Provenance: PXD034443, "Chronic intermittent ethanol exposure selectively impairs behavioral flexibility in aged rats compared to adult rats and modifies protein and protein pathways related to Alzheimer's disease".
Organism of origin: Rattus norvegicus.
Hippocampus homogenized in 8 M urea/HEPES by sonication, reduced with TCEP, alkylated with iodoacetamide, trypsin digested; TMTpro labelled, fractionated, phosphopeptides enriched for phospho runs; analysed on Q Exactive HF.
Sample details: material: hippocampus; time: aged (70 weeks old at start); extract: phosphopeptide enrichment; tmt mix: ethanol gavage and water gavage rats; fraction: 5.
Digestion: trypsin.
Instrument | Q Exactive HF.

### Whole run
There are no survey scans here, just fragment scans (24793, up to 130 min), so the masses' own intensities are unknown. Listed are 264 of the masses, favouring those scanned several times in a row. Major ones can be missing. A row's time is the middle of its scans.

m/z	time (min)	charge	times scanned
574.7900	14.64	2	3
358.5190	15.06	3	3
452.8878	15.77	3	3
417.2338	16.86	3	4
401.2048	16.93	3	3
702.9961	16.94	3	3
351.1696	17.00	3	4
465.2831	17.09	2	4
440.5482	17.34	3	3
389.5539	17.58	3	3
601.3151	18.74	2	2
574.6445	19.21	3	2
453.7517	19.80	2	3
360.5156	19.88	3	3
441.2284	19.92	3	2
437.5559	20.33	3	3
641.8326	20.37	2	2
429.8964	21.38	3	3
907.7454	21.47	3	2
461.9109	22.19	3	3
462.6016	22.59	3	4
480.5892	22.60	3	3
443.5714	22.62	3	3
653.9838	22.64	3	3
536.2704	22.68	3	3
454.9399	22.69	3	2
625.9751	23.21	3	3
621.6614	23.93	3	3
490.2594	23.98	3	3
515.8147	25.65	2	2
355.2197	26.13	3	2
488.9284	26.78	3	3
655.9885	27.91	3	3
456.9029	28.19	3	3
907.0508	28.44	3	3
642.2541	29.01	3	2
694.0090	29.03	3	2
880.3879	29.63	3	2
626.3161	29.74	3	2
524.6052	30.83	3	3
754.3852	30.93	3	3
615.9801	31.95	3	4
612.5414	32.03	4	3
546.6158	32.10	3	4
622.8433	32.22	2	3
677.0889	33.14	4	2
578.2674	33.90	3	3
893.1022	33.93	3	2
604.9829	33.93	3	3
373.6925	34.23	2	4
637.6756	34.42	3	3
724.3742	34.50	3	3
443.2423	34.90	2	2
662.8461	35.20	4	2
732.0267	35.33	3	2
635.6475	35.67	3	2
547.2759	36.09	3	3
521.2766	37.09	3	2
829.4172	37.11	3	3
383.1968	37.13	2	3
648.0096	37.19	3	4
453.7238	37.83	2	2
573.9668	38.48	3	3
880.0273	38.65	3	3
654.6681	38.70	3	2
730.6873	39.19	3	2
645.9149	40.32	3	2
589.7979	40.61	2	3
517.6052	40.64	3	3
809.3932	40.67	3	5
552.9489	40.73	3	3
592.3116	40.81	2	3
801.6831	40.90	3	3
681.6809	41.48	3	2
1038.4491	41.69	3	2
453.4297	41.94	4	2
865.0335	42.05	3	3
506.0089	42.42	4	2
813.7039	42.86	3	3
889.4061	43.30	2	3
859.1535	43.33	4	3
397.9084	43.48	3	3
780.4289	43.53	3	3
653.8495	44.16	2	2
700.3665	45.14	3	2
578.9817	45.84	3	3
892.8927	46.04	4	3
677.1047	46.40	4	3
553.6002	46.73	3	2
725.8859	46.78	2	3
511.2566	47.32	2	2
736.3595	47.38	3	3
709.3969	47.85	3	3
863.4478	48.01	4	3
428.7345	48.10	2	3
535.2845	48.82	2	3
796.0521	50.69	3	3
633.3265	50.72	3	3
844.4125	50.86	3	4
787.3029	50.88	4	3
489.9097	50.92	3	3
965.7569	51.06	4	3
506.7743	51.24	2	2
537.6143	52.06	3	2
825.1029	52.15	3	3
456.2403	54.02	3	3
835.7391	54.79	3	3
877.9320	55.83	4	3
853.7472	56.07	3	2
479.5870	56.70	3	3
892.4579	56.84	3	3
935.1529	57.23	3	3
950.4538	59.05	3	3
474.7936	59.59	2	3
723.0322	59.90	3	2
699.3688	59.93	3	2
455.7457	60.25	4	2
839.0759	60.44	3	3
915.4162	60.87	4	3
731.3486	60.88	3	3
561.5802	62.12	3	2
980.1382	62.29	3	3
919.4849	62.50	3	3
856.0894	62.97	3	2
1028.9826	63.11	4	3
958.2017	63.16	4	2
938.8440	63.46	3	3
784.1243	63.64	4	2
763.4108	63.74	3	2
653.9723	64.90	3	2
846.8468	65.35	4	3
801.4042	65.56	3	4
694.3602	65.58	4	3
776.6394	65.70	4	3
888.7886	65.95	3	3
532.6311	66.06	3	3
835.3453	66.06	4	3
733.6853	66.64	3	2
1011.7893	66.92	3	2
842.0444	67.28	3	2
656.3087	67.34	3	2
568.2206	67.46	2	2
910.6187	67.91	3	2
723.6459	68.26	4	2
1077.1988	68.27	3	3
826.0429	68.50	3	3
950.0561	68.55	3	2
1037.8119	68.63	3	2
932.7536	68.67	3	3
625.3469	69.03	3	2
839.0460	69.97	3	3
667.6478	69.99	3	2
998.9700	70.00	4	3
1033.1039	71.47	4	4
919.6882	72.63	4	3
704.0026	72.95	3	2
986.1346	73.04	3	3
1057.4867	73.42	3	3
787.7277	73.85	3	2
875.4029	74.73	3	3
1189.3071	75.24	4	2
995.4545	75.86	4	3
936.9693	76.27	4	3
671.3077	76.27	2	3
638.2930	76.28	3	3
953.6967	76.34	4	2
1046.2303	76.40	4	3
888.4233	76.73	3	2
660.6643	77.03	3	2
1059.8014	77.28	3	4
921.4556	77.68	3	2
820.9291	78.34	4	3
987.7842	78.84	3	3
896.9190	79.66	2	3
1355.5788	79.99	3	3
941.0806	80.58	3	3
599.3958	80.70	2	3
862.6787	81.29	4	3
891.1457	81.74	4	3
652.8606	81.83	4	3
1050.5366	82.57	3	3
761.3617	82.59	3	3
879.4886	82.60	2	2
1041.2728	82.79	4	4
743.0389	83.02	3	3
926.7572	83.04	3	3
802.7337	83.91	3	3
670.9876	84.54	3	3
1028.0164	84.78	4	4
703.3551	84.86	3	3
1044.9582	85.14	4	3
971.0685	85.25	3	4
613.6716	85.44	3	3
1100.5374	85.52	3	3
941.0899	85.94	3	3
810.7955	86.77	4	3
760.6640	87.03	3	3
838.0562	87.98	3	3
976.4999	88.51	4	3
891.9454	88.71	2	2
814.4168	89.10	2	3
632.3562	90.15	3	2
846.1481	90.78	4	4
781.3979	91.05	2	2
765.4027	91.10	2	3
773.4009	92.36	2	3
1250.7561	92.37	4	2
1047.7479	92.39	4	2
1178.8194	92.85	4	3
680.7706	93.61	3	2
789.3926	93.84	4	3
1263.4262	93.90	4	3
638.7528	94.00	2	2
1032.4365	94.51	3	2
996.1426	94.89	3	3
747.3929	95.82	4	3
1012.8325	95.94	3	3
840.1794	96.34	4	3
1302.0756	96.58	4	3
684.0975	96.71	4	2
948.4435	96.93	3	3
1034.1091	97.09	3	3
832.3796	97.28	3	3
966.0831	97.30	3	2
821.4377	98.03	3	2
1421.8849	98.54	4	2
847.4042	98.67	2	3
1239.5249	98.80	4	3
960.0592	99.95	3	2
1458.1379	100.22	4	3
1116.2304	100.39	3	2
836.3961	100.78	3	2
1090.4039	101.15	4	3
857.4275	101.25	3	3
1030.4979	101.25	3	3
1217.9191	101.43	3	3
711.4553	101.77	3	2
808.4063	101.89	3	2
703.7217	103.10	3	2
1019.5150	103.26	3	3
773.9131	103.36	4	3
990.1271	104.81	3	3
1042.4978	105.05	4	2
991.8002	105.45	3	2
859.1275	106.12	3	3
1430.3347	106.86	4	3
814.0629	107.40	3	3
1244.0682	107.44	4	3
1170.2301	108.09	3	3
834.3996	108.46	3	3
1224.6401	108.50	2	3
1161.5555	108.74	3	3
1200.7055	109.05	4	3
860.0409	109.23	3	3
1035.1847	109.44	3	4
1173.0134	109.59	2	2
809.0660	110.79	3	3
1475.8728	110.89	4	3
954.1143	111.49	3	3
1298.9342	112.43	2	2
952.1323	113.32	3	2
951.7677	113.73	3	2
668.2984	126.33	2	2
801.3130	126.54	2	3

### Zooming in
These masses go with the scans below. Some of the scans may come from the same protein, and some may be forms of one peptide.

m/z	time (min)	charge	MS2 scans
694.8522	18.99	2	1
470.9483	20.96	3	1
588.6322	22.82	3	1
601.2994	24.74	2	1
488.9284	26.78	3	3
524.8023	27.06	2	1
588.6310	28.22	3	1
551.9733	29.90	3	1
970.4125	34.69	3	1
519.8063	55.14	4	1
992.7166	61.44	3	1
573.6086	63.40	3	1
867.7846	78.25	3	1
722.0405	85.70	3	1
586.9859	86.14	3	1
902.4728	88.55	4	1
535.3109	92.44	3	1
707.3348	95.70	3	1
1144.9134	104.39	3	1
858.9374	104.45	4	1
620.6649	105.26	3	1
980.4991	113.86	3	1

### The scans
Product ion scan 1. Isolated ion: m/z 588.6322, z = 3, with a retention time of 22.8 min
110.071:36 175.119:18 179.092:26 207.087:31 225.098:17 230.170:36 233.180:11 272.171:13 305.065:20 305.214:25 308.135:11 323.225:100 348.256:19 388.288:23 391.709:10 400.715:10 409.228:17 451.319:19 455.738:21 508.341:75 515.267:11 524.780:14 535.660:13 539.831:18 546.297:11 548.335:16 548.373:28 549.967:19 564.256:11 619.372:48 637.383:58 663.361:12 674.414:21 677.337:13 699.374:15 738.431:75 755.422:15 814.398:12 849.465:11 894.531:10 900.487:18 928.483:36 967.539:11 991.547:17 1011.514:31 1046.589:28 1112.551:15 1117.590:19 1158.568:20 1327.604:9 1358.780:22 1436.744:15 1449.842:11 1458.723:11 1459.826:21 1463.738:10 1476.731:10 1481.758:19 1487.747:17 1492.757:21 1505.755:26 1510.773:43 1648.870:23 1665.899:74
What each peak is: 110.07 [H immonium], 305.21 [whole tag], 400.72 [b5-H3PO4(2+)], 451.32 [y1], 508.34 [y2], 515.27 [b7-H3PO4(2+)], 564.26 [b7(2+)], 619.37 [y3-H2O], 637.38 [y3], 699.37 [b4-H3PO4], 738.43 [y4], 849.47 [y5-NH3], 928.48 [b6-H3PO4], 967.54 [y6], 1158.57 [b8-H3PO4]
Proposed peptide: [TMTpro]-S[Phospho]HTSTQTEGK[TMTpro]
Match confidence: 75%
Lower-ranked matches: [TMTpro]-SHT[Phospho]STQTEGK[TMTpro], 20%; [TMTpro]-SHTS[Phospho]TQTEGK[TMTpro], 5%

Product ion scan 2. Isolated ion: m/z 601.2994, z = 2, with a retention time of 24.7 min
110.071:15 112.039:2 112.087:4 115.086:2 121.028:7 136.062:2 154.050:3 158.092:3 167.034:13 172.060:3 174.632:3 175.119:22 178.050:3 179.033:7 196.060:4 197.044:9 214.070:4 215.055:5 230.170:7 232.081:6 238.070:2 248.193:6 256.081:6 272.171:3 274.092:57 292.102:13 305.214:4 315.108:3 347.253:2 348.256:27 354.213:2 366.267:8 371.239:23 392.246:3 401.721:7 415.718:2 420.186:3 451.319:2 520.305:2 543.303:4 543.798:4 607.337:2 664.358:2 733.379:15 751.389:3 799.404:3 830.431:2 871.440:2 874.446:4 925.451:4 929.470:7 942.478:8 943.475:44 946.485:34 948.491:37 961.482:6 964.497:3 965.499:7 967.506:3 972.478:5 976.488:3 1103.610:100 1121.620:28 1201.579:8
What each peak is: 112.09 [R-NH3 immonium], 158.09 [y1-NH3], 175.12 [y1], 305.21 [whole tag], 354.21 [y3-NH3], 371.24 [y3], 392.25 [b1], 520.31 [b2], 607.34 [b3], 664.36 [b4], 733.38 [b5-H3PO4], 830.43 [b6-H3PO4]
Proposed peptide: [TMTpro]-SQSGS[Phospho]PVR
Match confidence: 90%

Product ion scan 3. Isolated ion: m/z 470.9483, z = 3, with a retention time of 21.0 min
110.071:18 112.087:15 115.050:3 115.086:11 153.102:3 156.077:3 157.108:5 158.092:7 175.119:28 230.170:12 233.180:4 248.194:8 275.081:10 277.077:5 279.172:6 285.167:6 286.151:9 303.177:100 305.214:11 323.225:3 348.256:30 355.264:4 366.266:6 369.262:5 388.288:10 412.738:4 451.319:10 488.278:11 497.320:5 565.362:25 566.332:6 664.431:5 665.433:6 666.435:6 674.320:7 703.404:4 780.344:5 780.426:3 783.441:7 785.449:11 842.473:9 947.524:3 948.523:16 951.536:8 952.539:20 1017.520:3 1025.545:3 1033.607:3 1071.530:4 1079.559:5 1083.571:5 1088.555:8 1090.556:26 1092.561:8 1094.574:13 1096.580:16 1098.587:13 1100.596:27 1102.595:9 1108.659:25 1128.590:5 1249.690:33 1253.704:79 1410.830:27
What each peak is: 112.09 [R-NH3 immonium], 157.11 [y1-H2O], 158.09 [y1-NH3], 175.12 [y1], 285.17 [y2-H2O], 286.15 [y2-NH3], 303.18 [y2], 305.21 [whole tag], 369.26 [b1(2+)], 497.32 [b4(2+)], 674.32 [y6], 1108.66 [b5], 1410.83 [parent]
Proposed peptide: [TMTpro]-K[TMTpro]AGQDQR
Match confidence: 95%

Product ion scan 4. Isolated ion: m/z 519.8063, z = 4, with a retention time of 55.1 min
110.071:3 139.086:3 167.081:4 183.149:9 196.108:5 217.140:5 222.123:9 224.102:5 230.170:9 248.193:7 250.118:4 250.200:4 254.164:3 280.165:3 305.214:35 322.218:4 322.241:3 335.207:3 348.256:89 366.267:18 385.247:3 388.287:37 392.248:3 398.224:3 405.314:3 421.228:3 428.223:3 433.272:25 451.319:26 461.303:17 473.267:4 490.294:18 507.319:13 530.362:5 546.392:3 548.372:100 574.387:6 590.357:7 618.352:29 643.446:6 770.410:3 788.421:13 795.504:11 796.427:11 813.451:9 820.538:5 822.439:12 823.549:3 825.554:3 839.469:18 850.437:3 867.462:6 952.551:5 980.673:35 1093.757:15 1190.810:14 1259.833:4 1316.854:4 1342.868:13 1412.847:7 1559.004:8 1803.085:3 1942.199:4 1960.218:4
What each peak is: 305.21 [whole tag], 433.27 [b1], 451.32 [y1], 473.27 [b2-NH3], 490.29 [b2], 530.36 [y2-H2O], 548.37 [y2], 590.36 [a3], 618.35 [b3], 643.45 [internal PIK[TMTpro]], 788.42 [b5-H3PO4], 813.45 [b9(2+)], 980.67 [y3], 1093.76 [y4], 1190.81 [y5], 1259.83 [y6-H3PO4]
Proposed peptide: [TMTpro]-QGQTS[Phospho]PIK[TMTpro]PK[TMTpro]
Match confidence: 90%
Lower-ranked matches: [TMTpro]-QGQT[Phospho]SPIK[TMTpro]PK[TMTpro], 5%

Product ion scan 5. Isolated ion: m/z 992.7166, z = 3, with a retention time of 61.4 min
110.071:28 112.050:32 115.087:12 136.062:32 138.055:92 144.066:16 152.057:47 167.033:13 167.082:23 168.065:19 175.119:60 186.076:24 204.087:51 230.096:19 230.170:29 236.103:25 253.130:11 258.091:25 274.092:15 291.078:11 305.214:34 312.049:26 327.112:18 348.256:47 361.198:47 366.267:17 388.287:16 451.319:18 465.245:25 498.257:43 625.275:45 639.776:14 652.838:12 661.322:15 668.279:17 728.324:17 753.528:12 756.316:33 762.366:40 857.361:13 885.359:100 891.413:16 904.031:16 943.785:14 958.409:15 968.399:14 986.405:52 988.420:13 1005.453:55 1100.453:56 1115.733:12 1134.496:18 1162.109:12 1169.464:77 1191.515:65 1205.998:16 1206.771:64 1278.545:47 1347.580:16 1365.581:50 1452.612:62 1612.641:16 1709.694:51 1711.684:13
What each peak is: 110.07 [H immonium], 175.12 [y1], 230.10 [internal PC[Carbamidomethyl]-CO], 258.09 [internal PC[Carbamidomethyl]], 305.21 [whole tag], 361.20 [y2], 465.25 [b1], 498.26 [y3], 625.28 [b2], 639.78 [y10(2+)], 661.32 [y4], 728.32 [a3], 756.32 [b3], 762.37 [y5], 857.36 [a4], 885.36 [b4], 891.41 [y6], 958.41 [a5], 968.40 [b5-H2O], 986.41 [b5], 988.42 [y7-NH3], 1005.45 [y7], 1100.45 [b6], 1134.50 [y8], 1169.46 [b7-H3PO4], 1191.52 [y9], 1278.55 [y10], 1347.58 [y11-H2O], 1365.58 [y11], 1452.61 [y12], 1612.64 [y13], 1709.69 [y14]
Proposed peptide: [TMTpro]-C[Carbamidomethyl]C[Carbamidomethyl]METNS[Phospho]PC[Carbamidomethyl]SSSGENETYHWR
Match confidence: 99%

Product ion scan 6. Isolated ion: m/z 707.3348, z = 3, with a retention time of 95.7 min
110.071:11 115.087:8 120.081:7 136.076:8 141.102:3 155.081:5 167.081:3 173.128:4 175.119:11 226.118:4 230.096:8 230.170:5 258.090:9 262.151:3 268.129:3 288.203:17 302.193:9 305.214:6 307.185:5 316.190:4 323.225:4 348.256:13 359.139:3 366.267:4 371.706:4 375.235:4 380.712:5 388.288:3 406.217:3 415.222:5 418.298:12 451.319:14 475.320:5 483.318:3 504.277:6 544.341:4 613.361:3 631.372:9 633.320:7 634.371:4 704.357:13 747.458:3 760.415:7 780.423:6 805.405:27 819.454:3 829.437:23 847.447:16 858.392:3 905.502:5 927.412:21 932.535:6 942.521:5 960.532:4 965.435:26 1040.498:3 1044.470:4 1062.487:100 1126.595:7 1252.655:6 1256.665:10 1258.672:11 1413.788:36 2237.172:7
What each peak is: 175.12 [y1], 230.10 [internal PC[Carbamidomethyl]-CO], 258.09 [internal PC[Carbamidomethyl]], 262.15 [y2], 305.21 [whole tag], 359.14 [internal PC[Carbamidomethyl]T], 375.24 [y3], 418.30 [b1], 475.32 [b2], 504.28 [y4], 544.34 [b3-H3PO4], 631.37 [b4-H3PO4], 633.32 [y5], 704.36 [y6], 760.42 [b5-H3PO4], 805.41 [y7], 847.45 [b6-H3PO4], 858.39 [b5], 927.41 [b6-H2O], 960.53 [b7-H3PO4], 965.44 [y8], 1040.50 [b7-H2O], 1044.47 [y9-H2O], 1062.49 [y9]
Proposed peptide: [TMTpro]-LGS[Phospho]SESLPC[Carbamidomethyl]TAEELSR
Match confidence: 80%
Lower-ranked matches: [TMTpro]-LGSS[Phospho]ESLPC[Carbamidomethyl]TAEELSR, 20%
Further peaks fit a co-eluting peptide: [TMTpro]-ITDLYTDLR, charge 2, m/z 707.40; its peaks: 288.20 [y2], 634.37 [b3], 747.46 [b4], 780.42 [y6], 1126.60 [b7]

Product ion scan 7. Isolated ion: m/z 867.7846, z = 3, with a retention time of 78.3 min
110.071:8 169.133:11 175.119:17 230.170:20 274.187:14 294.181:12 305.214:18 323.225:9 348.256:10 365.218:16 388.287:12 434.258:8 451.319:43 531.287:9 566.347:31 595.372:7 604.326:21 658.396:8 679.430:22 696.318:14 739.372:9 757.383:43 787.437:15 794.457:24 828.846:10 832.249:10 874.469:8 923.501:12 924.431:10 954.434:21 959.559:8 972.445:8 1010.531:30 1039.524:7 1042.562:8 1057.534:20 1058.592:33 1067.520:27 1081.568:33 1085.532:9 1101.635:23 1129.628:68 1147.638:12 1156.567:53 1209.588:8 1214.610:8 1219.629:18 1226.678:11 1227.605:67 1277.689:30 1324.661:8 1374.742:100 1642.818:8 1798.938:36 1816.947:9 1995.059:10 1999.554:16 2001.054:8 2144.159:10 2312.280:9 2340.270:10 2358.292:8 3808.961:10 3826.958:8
What each peak is: 294.18 [internal PPV], 305.21 [whole tag], 365.22 [internal APPV], 451.32 [y1], 566.35 [y2], 658.40 [b3-H3PO4], 679.43 [y3], 787.44 [b4-H3PO4], 794.46 [y4], 874.47 [b5-H3PO4], 923.50 [y5], 954.43 [b5-H2O], 972.45 [b5], 1010.53 [y6], 1057.53 [a6], 1058.59 [b7-H3PO4], 1067.52 [b6-H2O], 1081.57 [y7], 1085.53 [b6], 1129.63 [b8-H3PO4], 1156.57 [b7], 1209.59 [b8-H2O], 1226.68 [b9-H3PO4], 1227.61 [b8], 1277.69 [y9], 1324.66 [b9], 1374.74 [y10]
Proposed peptide: [TMTpro]-RQS[Phospho]ESIAAPPVASEDIDK[TMTpro]
Match confidence: 98%

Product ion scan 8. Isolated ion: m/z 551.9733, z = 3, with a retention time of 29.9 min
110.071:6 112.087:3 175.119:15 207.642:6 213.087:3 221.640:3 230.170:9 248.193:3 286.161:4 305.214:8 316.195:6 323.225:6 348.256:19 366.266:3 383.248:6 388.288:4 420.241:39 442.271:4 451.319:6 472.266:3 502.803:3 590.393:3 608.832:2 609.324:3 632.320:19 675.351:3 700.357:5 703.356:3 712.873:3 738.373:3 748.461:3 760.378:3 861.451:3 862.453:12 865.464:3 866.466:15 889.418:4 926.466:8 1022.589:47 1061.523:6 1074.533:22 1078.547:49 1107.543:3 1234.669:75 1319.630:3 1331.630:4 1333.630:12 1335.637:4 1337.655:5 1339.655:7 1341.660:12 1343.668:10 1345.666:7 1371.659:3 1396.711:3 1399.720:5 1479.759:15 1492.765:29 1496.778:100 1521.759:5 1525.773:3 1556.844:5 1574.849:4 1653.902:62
What each peak is: 112.09 [R-NH3 immonium], 175.12 [y1], 305.21 [whole tag], 383.25 [y4(2+)], 420.24 [b1], 590.39 [y2-NH3], 608.83 [y9-H2O(2+)], 609.32 [y9-NH3(2+)], 632.32 [b3], 703.36 [b4], 748.46 [y4-NH3], 760.38 [b5], 889.42 [b6], 1022.59 [y7], 1234.67 [y9], 1653.90 [parent]
Proposed peptide: [TMTpro]-DPDAGEGTK[TMTpro]R
Match confidence: 99%

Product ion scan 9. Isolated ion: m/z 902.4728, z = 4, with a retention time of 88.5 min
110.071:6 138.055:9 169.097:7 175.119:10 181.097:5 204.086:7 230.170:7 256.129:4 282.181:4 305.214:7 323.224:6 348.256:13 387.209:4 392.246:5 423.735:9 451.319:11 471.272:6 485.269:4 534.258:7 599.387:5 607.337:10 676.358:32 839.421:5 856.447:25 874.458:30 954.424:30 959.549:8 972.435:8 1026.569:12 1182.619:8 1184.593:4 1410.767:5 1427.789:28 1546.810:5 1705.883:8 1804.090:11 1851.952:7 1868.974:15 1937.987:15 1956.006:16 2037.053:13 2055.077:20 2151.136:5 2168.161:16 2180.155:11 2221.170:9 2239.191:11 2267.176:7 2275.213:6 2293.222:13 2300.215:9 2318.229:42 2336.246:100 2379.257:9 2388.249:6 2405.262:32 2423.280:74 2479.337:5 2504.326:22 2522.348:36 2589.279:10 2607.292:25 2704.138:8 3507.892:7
What each peak is: 169.10 [internal PA], 175.12 [y1], 256.13 [internal SPA], 282.18 [internal PAI], 305.21 [whole tag], 392.25 [b1], 599.39 [y5], 607.34 [b3], 676.36 [b4-H3PO4], 874.46 [b6-H3PO4], 954.42 [b6-H2O], 972.44 [b6], 1184.59 [b8], 1410.77 [y12-NH3], 1427.79 [y12], 1851.95 [y16-NH3], 1868.97 [y16], 1937.99 [y17-H2O], 1956.01 [y17], 2037.05 [y18-H2O], 2055.08 [y18], 2151.14 [y19-NH3], 2168.16 [y19], 2221.17 [y20-H2O], 2239.19 [y20], 2318.23 [y21-H2O], 2336.25 [y21], 2405.26 [y22-H2O], 2423.28 [y22], 2504.33 [y23-H2O], 2522.35 [y23]
Proposed peptide: [TMTpro]-STNS[Phospho]PTIVSPAIVSPTQDSRPNMSRPLITR
Match confidence: 98%

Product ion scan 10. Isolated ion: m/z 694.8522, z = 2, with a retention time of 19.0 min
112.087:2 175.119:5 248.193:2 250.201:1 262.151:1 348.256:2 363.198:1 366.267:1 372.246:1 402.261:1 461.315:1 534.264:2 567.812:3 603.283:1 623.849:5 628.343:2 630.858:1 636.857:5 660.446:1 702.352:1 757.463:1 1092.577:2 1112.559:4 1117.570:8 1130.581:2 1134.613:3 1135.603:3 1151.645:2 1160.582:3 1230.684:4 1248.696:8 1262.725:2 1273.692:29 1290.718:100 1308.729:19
What each peak is: 112.09 [R-NH3 immonium], 175.12 [y1], 262.15 [y2], 363.20 [y3], 534.26 [y5], 603.28 [y6-H3PO4], 660.45 [a3], 702.35 [y7-H3PO4], 757.46 [b4-H3PO4]
Proposed peptide: [TMTpro]-QRVS[Phospho]GNTSR
Match confidence: 90%

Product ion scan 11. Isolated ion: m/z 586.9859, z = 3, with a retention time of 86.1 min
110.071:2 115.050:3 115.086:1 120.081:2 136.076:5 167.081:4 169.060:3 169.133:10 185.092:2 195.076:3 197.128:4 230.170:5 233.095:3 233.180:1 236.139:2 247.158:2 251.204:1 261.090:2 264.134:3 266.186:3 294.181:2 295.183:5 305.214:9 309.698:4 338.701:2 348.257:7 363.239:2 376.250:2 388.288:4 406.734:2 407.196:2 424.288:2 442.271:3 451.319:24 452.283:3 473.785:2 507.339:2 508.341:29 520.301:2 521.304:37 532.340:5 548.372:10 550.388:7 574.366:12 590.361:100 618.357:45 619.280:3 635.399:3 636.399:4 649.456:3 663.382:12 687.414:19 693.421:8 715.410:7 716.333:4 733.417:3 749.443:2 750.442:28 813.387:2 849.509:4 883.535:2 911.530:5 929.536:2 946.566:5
What each peak is: 115.05 [internal GG], 120.08 [F immonium], 169.13 [internal PV-CO], 197.13 [internal PV], 294.18 [internal PPV], 305.21 [whole tag], 338.70 [y4-NH3(2+)], 424.29 [a1], 451.32 [y1], 452.28 [b1], 473.79 [y7(2+)], 508.34 [y2], 521.30 [b2-H3PO4], 618.36 [b3-H3PO4], 619.28 [b2], 636.40 [y3], 693.42 [y4], 715.41 [b4-H3PO4], 716.33 [b3], 733.42 [y5-NH3], 750.44 [y5], 813.39 [b4], 849.51 [y6], 911.53 [b6-H3PO4], 929.54 [y7-NH3], 946.57 [y7]
Proposed peptide: [TMTpro]-FS[Phospho]PPPVGGQGK[TMTpro]
Match confidence: 99%

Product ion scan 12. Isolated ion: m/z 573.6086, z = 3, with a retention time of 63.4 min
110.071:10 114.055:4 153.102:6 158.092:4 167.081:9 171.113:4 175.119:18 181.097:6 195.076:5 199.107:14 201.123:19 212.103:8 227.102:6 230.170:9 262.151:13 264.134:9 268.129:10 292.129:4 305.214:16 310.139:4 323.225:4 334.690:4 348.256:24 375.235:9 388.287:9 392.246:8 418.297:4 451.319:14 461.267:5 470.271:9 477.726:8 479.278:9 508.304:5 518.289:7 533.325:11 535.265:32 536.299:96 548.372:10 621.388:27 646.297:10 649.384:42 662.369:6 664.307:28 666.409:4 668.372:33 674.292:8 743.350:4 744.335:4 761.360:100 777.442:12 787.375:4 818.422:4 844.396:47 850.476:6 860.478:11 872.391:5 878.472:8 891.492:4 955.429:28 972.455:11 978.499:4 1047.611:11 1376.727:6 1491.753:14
What each peak is: 158.09 [y1-NH3], 171.11 [internal GL], 175.12 [y1], 199.11 [internal PE-CO], 201.12 [internal LS], 227.10 [internal PE], 262.15 [y2], 305.21 [whole tag], 375.24 [y3], 392.25 [b1], 461.27 [b2-H2O], 479.28 [b2], 508.30 [a3], 518.29 [b3-H2O], 535.27 [y4], 536.30 [b3], 621.39 [a4], 646.30 [y5-H2O], 649.38 [b4], 664.31 [y5], 743.35 [y6-H2O], 744.34 [y6-NH3], 761.36 [y6], 777.44 [b5], 844.40 [y7-H3PO4], 860.48 [b6-H3PO4], 972.46 [y8-H3PO4]
Proposed peptide: [TMTpro]-SSGLQT[Phospho]PEC[Carbamidomethyl]LSR
Match confidence: 99%

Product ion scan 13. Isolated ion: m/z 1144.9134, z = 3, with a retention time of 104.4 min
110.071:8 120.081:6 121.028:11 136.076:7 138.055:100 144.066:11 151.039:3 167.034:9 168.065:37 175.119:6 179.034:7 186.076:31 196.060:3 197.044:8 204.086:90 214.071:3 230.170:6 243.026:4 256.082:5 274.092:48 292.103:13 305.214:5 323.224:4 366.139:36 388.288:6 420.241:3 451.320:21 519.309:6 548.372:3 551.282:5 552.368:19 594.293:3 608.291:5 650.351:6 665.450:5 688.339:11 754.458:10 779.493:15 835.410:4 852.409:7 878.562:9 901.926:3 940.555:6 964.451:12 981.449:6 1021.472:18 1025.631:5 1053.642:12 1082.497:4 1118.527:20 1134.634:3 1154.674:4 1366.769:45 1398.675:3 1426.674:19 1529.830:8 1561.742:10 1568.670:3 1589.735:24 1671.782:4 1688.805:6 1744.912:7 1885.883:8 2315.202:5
What each peak is: 110.07 [H immonium], 120.08 [F immonium], 136.08 [Y immonium], 175.12 [y1], 305.21 [whole tag], 551.28 [b2], 608.29 [b8(2+)], 688.34 [b3], 754.46 [y8], 835.41 [b4], 901.93 [b13(2+)], 940.56 [y10], 964.45 [b5], 1021.47 [b6], 1053.64 [y11], 1118.53 [b7], 1366.77 [y14], 1398.68 [a10], 1426.67 [b10], 1529.83 [y15], 1561.74 [a11], 1589.74 [b11], 1671.78 [b12-NH3], 1688.81 [b12], 1744.91 [y17], 1885.88 [b14-H2O], 2315.20 [y22]
Proposed peptide: [TMTpro]-MDHFEGPPPNYVNTYPTDLSVGAGPAILR
Match confidence: 99%

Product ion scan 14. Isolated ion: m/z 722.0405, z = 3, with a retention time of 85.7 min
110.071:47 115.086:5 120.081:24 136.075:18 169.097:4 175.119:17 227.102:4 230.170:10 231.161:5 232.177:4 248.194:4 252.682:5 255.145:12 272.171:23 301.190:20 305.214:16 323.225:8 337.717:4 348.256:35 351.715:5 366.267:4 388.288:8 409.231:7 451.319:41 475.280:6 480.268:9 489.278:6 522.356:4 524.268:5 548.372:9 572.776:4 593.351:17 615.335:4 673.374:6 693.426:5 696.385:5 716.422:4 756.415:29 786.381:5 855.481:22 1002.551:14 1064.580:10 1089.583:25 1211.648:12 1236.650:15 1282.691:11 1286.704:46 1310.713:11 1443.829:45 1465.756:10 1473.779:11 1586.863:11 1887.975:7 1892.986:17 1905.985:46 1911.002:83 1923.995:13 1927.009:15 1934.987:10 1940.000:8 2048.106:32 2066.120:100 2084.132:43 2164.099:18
What each peak is: 110.07 [H immonium], 120.08 [F immonium], 136.08 [Y immonium], 175.12 [y1], 231.16 [b1(2+)], 255.15 [y2-NH3], 272.17 [y2], 301.19 [b3-H3PO4(2+)], 305.21 [whole tag], 351.72 [b4-H3PO4(2+)], 409.23 [y3], 480.27 [y4], 489.28 [b6-H3PO4(2+)], 572.78 [b7-H2O(2+)], 593.35 [y5], 756.42 [y6], 786.38 [b10(2+)], 855.48 [y7], 1002.55 [y8], 1064.58 [b7-H3PO4], 1089.58 [y9], 1211.65 [b8-H3PO4], 1236.65 [y10], 1310.71 [b9-H3PO4], 1465.76 [y12], 1473.78 [b10-H3PO4], 1586.86 [b11-H3PO4], 2164.10 [parent]
Proposed peptide: [TMTpro]-RAS[Phospho]TQFSFVYLAHPR
Match confidence: 99%

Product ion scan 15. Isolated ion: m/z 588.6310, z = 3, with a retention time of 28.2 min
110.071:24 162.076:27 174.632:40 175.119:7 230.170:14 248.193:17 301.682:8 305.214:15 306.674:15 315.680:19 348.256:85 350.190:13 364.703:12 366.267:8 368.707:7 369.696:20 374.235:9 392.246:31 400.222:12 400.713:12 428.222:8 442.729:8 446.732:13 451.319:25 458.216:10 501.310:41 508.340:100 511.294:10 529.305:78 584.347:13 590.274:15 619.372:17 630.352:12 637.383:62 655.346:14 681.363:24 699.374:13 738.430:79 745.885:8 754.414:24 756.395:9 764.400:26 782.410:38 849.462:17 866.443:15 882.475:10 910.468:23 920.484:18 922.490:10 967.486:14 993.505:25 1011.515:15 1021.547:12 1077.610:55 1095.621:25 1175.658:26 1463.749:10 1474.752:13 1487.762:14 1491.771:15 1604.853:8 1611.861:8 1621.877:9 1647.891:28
What each peak is: 110.07 [H immonium], 305.21 [whole tag], 306.67 [b3-H2O(2+)], 315.68 [b3(2+)], 350.19 [b4-H3PO4(2+)], 392.25 [b1], 400.71 [b5-H3PO4(2+)], 451.32 [y1], 458.22 [y9(3+)], 501.31 [a2], 508.34 [y2], 511.29 [b2-H2O], 529.31 [b2], 619.37 [y3-H2O], 630.35 [b3], 637.38 [y3], 699.37 [b4-H3PO4], 738.43 [y4], 849.46 [y5-NH3]
Proposed peptide: [TMTpro]-SHTS[Phospho]TQTEGK[TMTpro]
Match confidence: 95%

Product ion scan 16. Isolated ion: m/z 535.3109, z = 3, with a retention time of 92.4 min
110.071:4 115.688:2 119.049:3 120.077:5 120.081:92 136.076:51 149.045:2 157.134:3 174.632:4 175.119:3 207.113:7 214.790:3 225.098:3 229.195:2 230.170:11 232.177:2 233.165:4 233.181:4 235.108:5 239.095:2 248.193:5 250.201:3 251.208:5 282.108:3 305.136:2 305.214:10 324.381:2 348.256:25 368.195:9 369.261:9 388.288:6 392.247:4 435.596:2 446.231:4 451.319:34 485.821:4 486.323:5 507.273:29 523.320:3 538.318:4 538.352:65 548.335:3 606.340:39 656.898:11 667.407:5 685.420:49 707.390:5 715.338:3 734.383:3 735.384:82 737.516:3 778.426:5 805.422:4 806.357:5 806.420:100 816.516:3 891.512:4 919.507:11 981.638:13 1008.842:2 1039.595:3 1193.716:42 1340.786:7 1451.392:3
What each peak is: 120.08 [F immonium], 207.11 [internal FS-CO], 235.11 [internal FS], 305.21 [whole tag], 392.25 [b1], 451.32 [y1], 507.27 [b2], 538.35 [y2], 606.34 [b3], 667.41 [y3-H2O], 685.42 [y3], 707.39 [a4], 735.38 [b4], 778.43 [a5], 806.42 [b5], 891.51 [a6], 919.51 [b6]
Proposed peptide: [TMTpro]-SDVEAIFSK[TMTpro]
Match confidence: 99%

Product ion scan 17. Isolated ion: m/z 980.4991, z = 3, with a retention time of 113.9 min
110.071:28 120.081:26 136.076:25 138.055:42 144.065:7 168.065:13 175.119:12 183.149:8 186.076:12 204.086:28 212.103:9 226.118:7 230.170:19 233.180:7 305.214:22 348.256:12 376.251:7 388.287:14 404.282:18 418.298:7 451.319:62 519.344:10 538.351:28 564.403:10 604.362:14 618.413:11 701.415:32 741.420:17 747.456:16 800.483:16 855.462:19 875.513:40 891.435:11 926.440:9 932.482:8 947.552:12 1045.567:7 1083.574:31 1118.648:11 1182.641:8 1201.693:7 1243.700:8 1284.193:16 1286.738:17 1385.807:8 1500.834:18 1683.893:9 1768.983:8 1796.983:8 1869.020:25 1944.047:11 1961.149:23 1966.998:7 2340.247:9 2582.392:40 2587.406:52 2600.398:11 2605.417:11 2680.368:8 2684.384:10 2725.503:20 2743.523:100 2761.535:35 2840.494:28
What each peak is: 120.08 [F immonium], 136.08 [Y immonium], 305.21 [whole tag], 404.28 [b1], 451.32 [y1], 538.35 [y2], 701.42 [y3], 800.48 [y4], 875.51 [b6], 891.44 [b14-H3PO4(2+)], 947.55 [y5], 1118.65 [b8], 1243.70 [y8-H3PO4], 1286.74 [b10-H3PO4], 1385.81 [b11-H3PO4], 1500.83 [b12-H3PO4], 1967.00 [y14-H3PO4]
Proposed peptide: [TMTpro]-VGSVLDSRVS[Phospho]VDS[Phospho]NLFVYSK[TMTpro]
Match confidence: 95%

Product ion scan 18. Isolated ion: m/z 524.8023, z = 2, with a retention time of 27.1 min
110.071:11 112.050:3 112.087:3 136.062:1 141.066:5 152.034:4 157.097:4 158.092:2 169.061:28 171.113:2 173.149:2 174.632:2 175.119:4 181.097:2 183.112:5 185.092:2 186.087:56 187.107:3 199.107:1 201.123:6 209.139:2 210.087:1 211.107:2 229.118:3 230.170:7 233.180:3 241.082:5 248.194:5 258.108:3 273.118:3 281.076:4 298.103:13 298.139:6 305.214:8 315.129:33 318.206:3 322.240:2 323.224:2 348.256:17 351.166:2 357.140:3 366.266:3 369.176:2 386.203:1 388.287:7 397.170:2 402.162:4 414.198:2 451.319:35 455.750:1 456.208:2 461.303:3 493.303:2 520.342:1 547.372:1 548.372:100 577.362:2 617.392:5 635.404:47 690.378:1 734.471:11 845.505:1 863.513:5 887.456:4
What each peak is: 157.10 [internal SP-CO], 158.09 [a2], 169.06 [b2-NH3], 185.09 [internal SP], 186.09 [b2], 187.11 [internal VS], 201.12 [internal EV-CO], 211.11 [internal EV-H2O], 229.12 [internal EV], 258.11 [internal QE], 298.10 [b3-NH3], 305.21 [whole tag], 315.13 [b3], 386.20 [a4], 397.17 [b4-NH3], 414.20 [b4], 451.32 [y1], 548.37 [y2], 617.39 [y3-H2O], 635.40 [y3], 734.47 [y4], 845.51 [y5-H2O], 863.51 [y5]
Proposed peptide: GQEVSPK[TMTpro]
Match confidence: 98%

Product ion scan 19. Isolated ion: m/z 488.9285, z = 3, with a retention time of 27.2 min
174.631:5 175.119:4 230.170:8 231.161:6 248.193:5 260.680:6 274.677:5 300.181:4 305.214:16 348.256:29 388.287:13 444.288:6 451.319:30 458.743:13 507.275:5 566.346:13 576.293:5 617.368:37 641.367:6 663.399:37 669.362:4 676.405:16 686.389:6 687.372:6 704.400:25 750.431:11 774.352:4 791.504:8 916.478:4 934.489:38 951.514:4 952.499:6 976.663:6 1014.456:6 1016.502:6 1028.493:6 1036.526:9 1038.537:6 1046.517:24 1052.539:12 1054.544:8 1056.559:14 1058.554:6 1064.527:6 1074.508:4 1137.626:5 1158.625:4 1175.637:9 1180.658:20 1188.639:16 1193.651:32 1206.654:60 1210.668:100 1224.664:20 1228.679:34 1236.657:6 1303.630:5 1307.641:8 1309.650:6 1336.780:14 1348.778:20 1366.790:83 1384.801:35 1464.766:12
What each peak is: 231.16 [b1(2+)], 274.68 [b2(2+)], 305.21 [whole tag], 451.32 [y1], 458.74 [b6-H3PO4(2+)], 566.35 [y2], 617.37 [b3-H3PO4], 663.40 [y3], 704.40 [b4-H3PO4], 750.43 [y4], 916.48 [b6-H3PO4], 1014.46 [b6], 1464.77 [parent]
Proposed peptide: [TMTpro]-RSS[Phospho]SPDK[TMTpro]
Match confidence: 75%
Lower-ranked matches: [TMTpro]-RSSS[Phospho]PDK[TMTpro], 15%; [TMTpro]-RS[Phospho]SSPDK[TMTpro], 5%

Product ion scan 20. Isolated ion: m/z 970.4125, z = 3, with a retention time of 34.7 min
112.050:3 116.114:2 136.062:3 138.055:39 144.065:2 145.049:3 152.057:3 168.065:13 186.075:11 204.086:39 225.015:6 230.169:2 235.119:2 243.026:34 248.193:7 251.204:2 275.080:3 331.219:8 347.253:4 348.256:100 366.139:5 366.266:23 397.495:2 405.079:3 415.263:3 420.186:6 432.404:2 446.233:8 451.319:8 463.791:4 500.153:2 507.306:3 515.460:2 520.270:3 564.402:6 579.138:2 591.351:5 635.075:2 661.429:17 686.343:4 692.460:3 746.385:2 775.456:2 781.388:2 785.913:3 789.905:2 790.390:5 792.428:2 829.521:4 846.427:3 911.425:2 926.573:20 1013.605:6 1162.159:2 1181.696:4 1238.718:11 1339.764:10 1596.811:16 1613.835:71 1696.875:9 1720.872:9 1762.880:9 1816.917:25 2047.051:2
What each peak is: -
Proposed peptide: none found

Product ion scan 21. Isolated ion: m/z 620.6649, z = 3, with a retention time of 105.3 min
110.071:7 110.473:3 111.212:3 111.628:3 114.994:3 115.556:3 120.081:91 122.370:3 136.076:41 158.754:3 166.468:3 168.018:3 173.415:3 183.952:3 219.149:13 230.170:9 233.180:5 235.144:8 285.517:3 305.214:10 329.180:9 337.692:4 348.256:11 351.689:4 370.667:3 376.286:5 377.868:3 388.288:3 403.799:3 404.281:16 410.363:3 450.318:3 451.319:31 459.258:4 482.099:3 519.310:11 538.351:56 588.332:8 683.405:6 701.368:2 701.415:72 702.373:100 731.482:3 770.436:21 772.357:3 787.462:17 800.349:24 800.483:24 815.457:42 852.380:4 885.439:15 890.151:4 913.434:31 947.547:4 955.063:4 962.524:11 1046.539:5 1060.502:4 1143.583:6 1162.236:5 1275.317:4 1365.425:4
Against scan 17, this peptide measures about 1079.50 Da lighter. The peaks in common include scan 17's b1, y1, y2, y3, y4 and y5.
What each peak is: 120.08 [F immonium], 136.08 [Y immonium], 305.21 [whole tag], 376.29 [a1], 404.28 [b1], 451.32 [y1], 519.31 [b2], 538.35 [y2], 588.33 [b3-H3PO4], 683.41 [y3-H2O], 701.42 [y3], 702.37 [b4-H3PO4], 772.36 [a4], 800.35 [b4], 800.48 [y4], 815.46 [b5-H3PO4], 885.44 [a5], 913.43 [b5], 947.55 [y5], 962.52 [b6-H3PO4], 1060.50 [b6]
Proposed peptide: [TMTpro]-VDS[Phospho]NLFVYSK[TMTpro]
Match confidence: 99%

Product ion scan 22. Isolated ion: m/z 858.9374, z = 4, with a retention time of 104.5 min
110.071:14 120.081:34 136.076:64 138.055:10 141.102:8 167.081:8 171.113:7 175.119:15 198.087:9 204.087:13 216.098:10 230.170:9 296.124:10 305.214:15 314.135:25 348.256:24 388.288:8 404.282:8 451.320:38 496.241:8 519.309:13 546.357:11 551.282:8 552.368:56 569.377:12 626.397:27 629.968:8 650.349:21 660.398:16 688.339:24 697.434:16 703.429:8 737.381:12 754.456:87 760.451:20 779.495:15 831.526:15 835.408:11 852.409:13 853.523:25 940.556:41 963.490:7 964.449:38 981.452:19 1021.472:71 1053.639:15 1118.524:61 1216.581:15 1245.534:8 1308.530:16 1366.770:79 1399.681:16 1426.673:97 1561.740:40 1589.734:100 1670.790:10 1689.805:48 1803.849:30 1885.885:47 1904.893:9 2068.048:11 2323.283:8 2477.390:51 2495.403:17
Same neutral mass as scan 13, in a different charge state and at about the same time. Recurring here: scan 13's b7, b10, b11, y1, y8, y10, y11 and y14.
What each peak is: 110.07 [H immonium], 120.08 [F immonium], 136.08 [Y immonium], 175.12 [y1], 198.09 [internal NT-H2O], 216.10 [internal NT], 296.12 [internal PTD-H2O], 305.21 [whole tag], 314.14 [internal PTD], 551.28 [b2], 569.38 [y5], 626.40 [y6], 688.34 [b3], 697.43 [y7], 754.46 [y8], 835.41 [b4], 853.52 [y9], 940.56 [y10], 964.45 [b5], 1021.47 [b6], 1053.64 [y11], 1118.52 [b7], 1366.77 [y14], 1426.67 [b10], 1561.74 [a11], 1589.73 [b11], 1670.79 [b12-H2O], 1885.89 [b14-H2O]
Proposed peptide: [TMTpro]-MDHFEGPPPNYVNTYPTDLSVGAGPAILR
Match confidence: 99%

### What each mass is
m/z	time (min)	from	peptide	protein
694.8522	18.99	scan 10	[TMTpro]-QRVS[Phospho]GNTSR	Hnrnpc
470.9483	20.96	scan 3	[TMTpro]-K[TMTpro]AGQDQR	Dmxl2
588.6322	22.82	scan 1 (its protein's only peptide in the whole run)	[TMTpro]-S[Phospho]HTSTQTEGK[TMTpro] (site uncertain)	Ctnna3 (rests on one peptide)
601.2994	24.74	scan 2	[TMTpro]-SQSGS[Phospho]PVR	Tanc2
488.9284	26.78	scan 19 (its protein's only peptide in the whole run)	[TMTpro]-RSS[Phospho]SPDK[TMTpro] (site uncertain)	Clasp2 (rests on one peptide)
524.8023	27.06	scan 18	GQEVSPK[TMTpro]	Uchl1
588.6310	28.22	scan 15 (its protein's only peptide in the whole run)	[TMTpro]-SHTS[Phospho]TQTEGK[TMTpro]	Ctnna3 (rests on one peptide)
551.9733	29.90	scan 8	[TMTpro]-DPDAGEGTK[TMTpro]R	Dmxl2
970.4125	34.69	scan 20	unknown	-
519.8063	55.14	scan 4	[TMTpro]-QGQTS[Phospho]PIK[TMTpro]PK[TMTpro] (site uncertain)	Tanc2
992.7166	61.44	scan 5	[TMTpro]-C[Carbamidomethyl]C[Carbamidomethyl]METNS[Phospho]PC[Carbamidomethyl]SSSGENETYHWR	Dmxl2
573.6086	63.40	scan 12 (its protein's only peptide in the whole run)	[TMTpro]-SSGLQT[Phospho]PEC[Carbamidomethyl]LSR	Foxk1 (rests on one peptide)
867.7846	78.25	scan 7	[TMTpro]-RQS[Phospho]ESIAAPPVASEDIDK[TMTpro]	Dmxl2
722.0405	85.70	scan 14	[TMTpro]-RAS[Phospho]TQFSFVYLAHPR	Dmxl2
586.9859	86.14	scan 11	[TMTpro]-FS[Phospho]PPPVGGQGK[TMTpro]	Tanc2
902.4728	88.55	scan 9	[TMTpro]-STNS[Phospho]PTIVSPAIVSPTQDSRPNMSRPLITR	Kctd1
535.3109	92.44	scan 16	[TMTpro]-SDVEAIFSK[TMTpro]	Hnrnpc
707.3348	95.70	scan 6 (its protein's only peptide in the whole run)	[TMTpro]-LGS[Phospho]SESLPC[Carbamidomethyl]TAEELSR (site uncertain)	Prkd2 (rests on one peptide)
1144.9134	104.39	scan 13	[TMTpro]-MDHFEGPPPNYVNTYPTDLSVGAGPAILR	Dmxl2
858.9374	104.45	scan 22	[TMTpro]-MDHFEGPPPNYVNTYPTDLSVGAGPAILR	Dmxl2
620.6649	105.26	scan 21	[TMTpro]-VDS[Phospho]NLFVYSK[TMTpro]	Dmxl2
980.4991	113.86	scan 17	[TMTpro]-VGSVLDSRVS[Phospho]VDS[Phospho]NLFVYSK[TMTpro]	Dmxl2

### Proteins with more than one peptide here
- Scans 2, 4 and 11: 3 peptides of Protein TANC2 (Tanc2, F1LTE0). These scans cover residues 1518-1528, 1558-1565 and 1975-1984 of its 1992 residues.
- Scans 3, 5, 7, 8, 13, 14, 17, 21 and 22: 8 peptides of Dmx-like 2 (Dmxl2, A0A8I5ZMW1). These scans cover residues 219-233, 1031-1051, 1133-1152, 1385-1394, 2004-2010, 2395-2412 and 2560-2588 of its 3035 residues.
- Scans 10 and 16: 2 peptides of Heterogeneous nuclear ribonucleoprotein C (Hnrnpc, G3V9R8). These scans cover residues 31-39 and 146-154 of its 298 residues.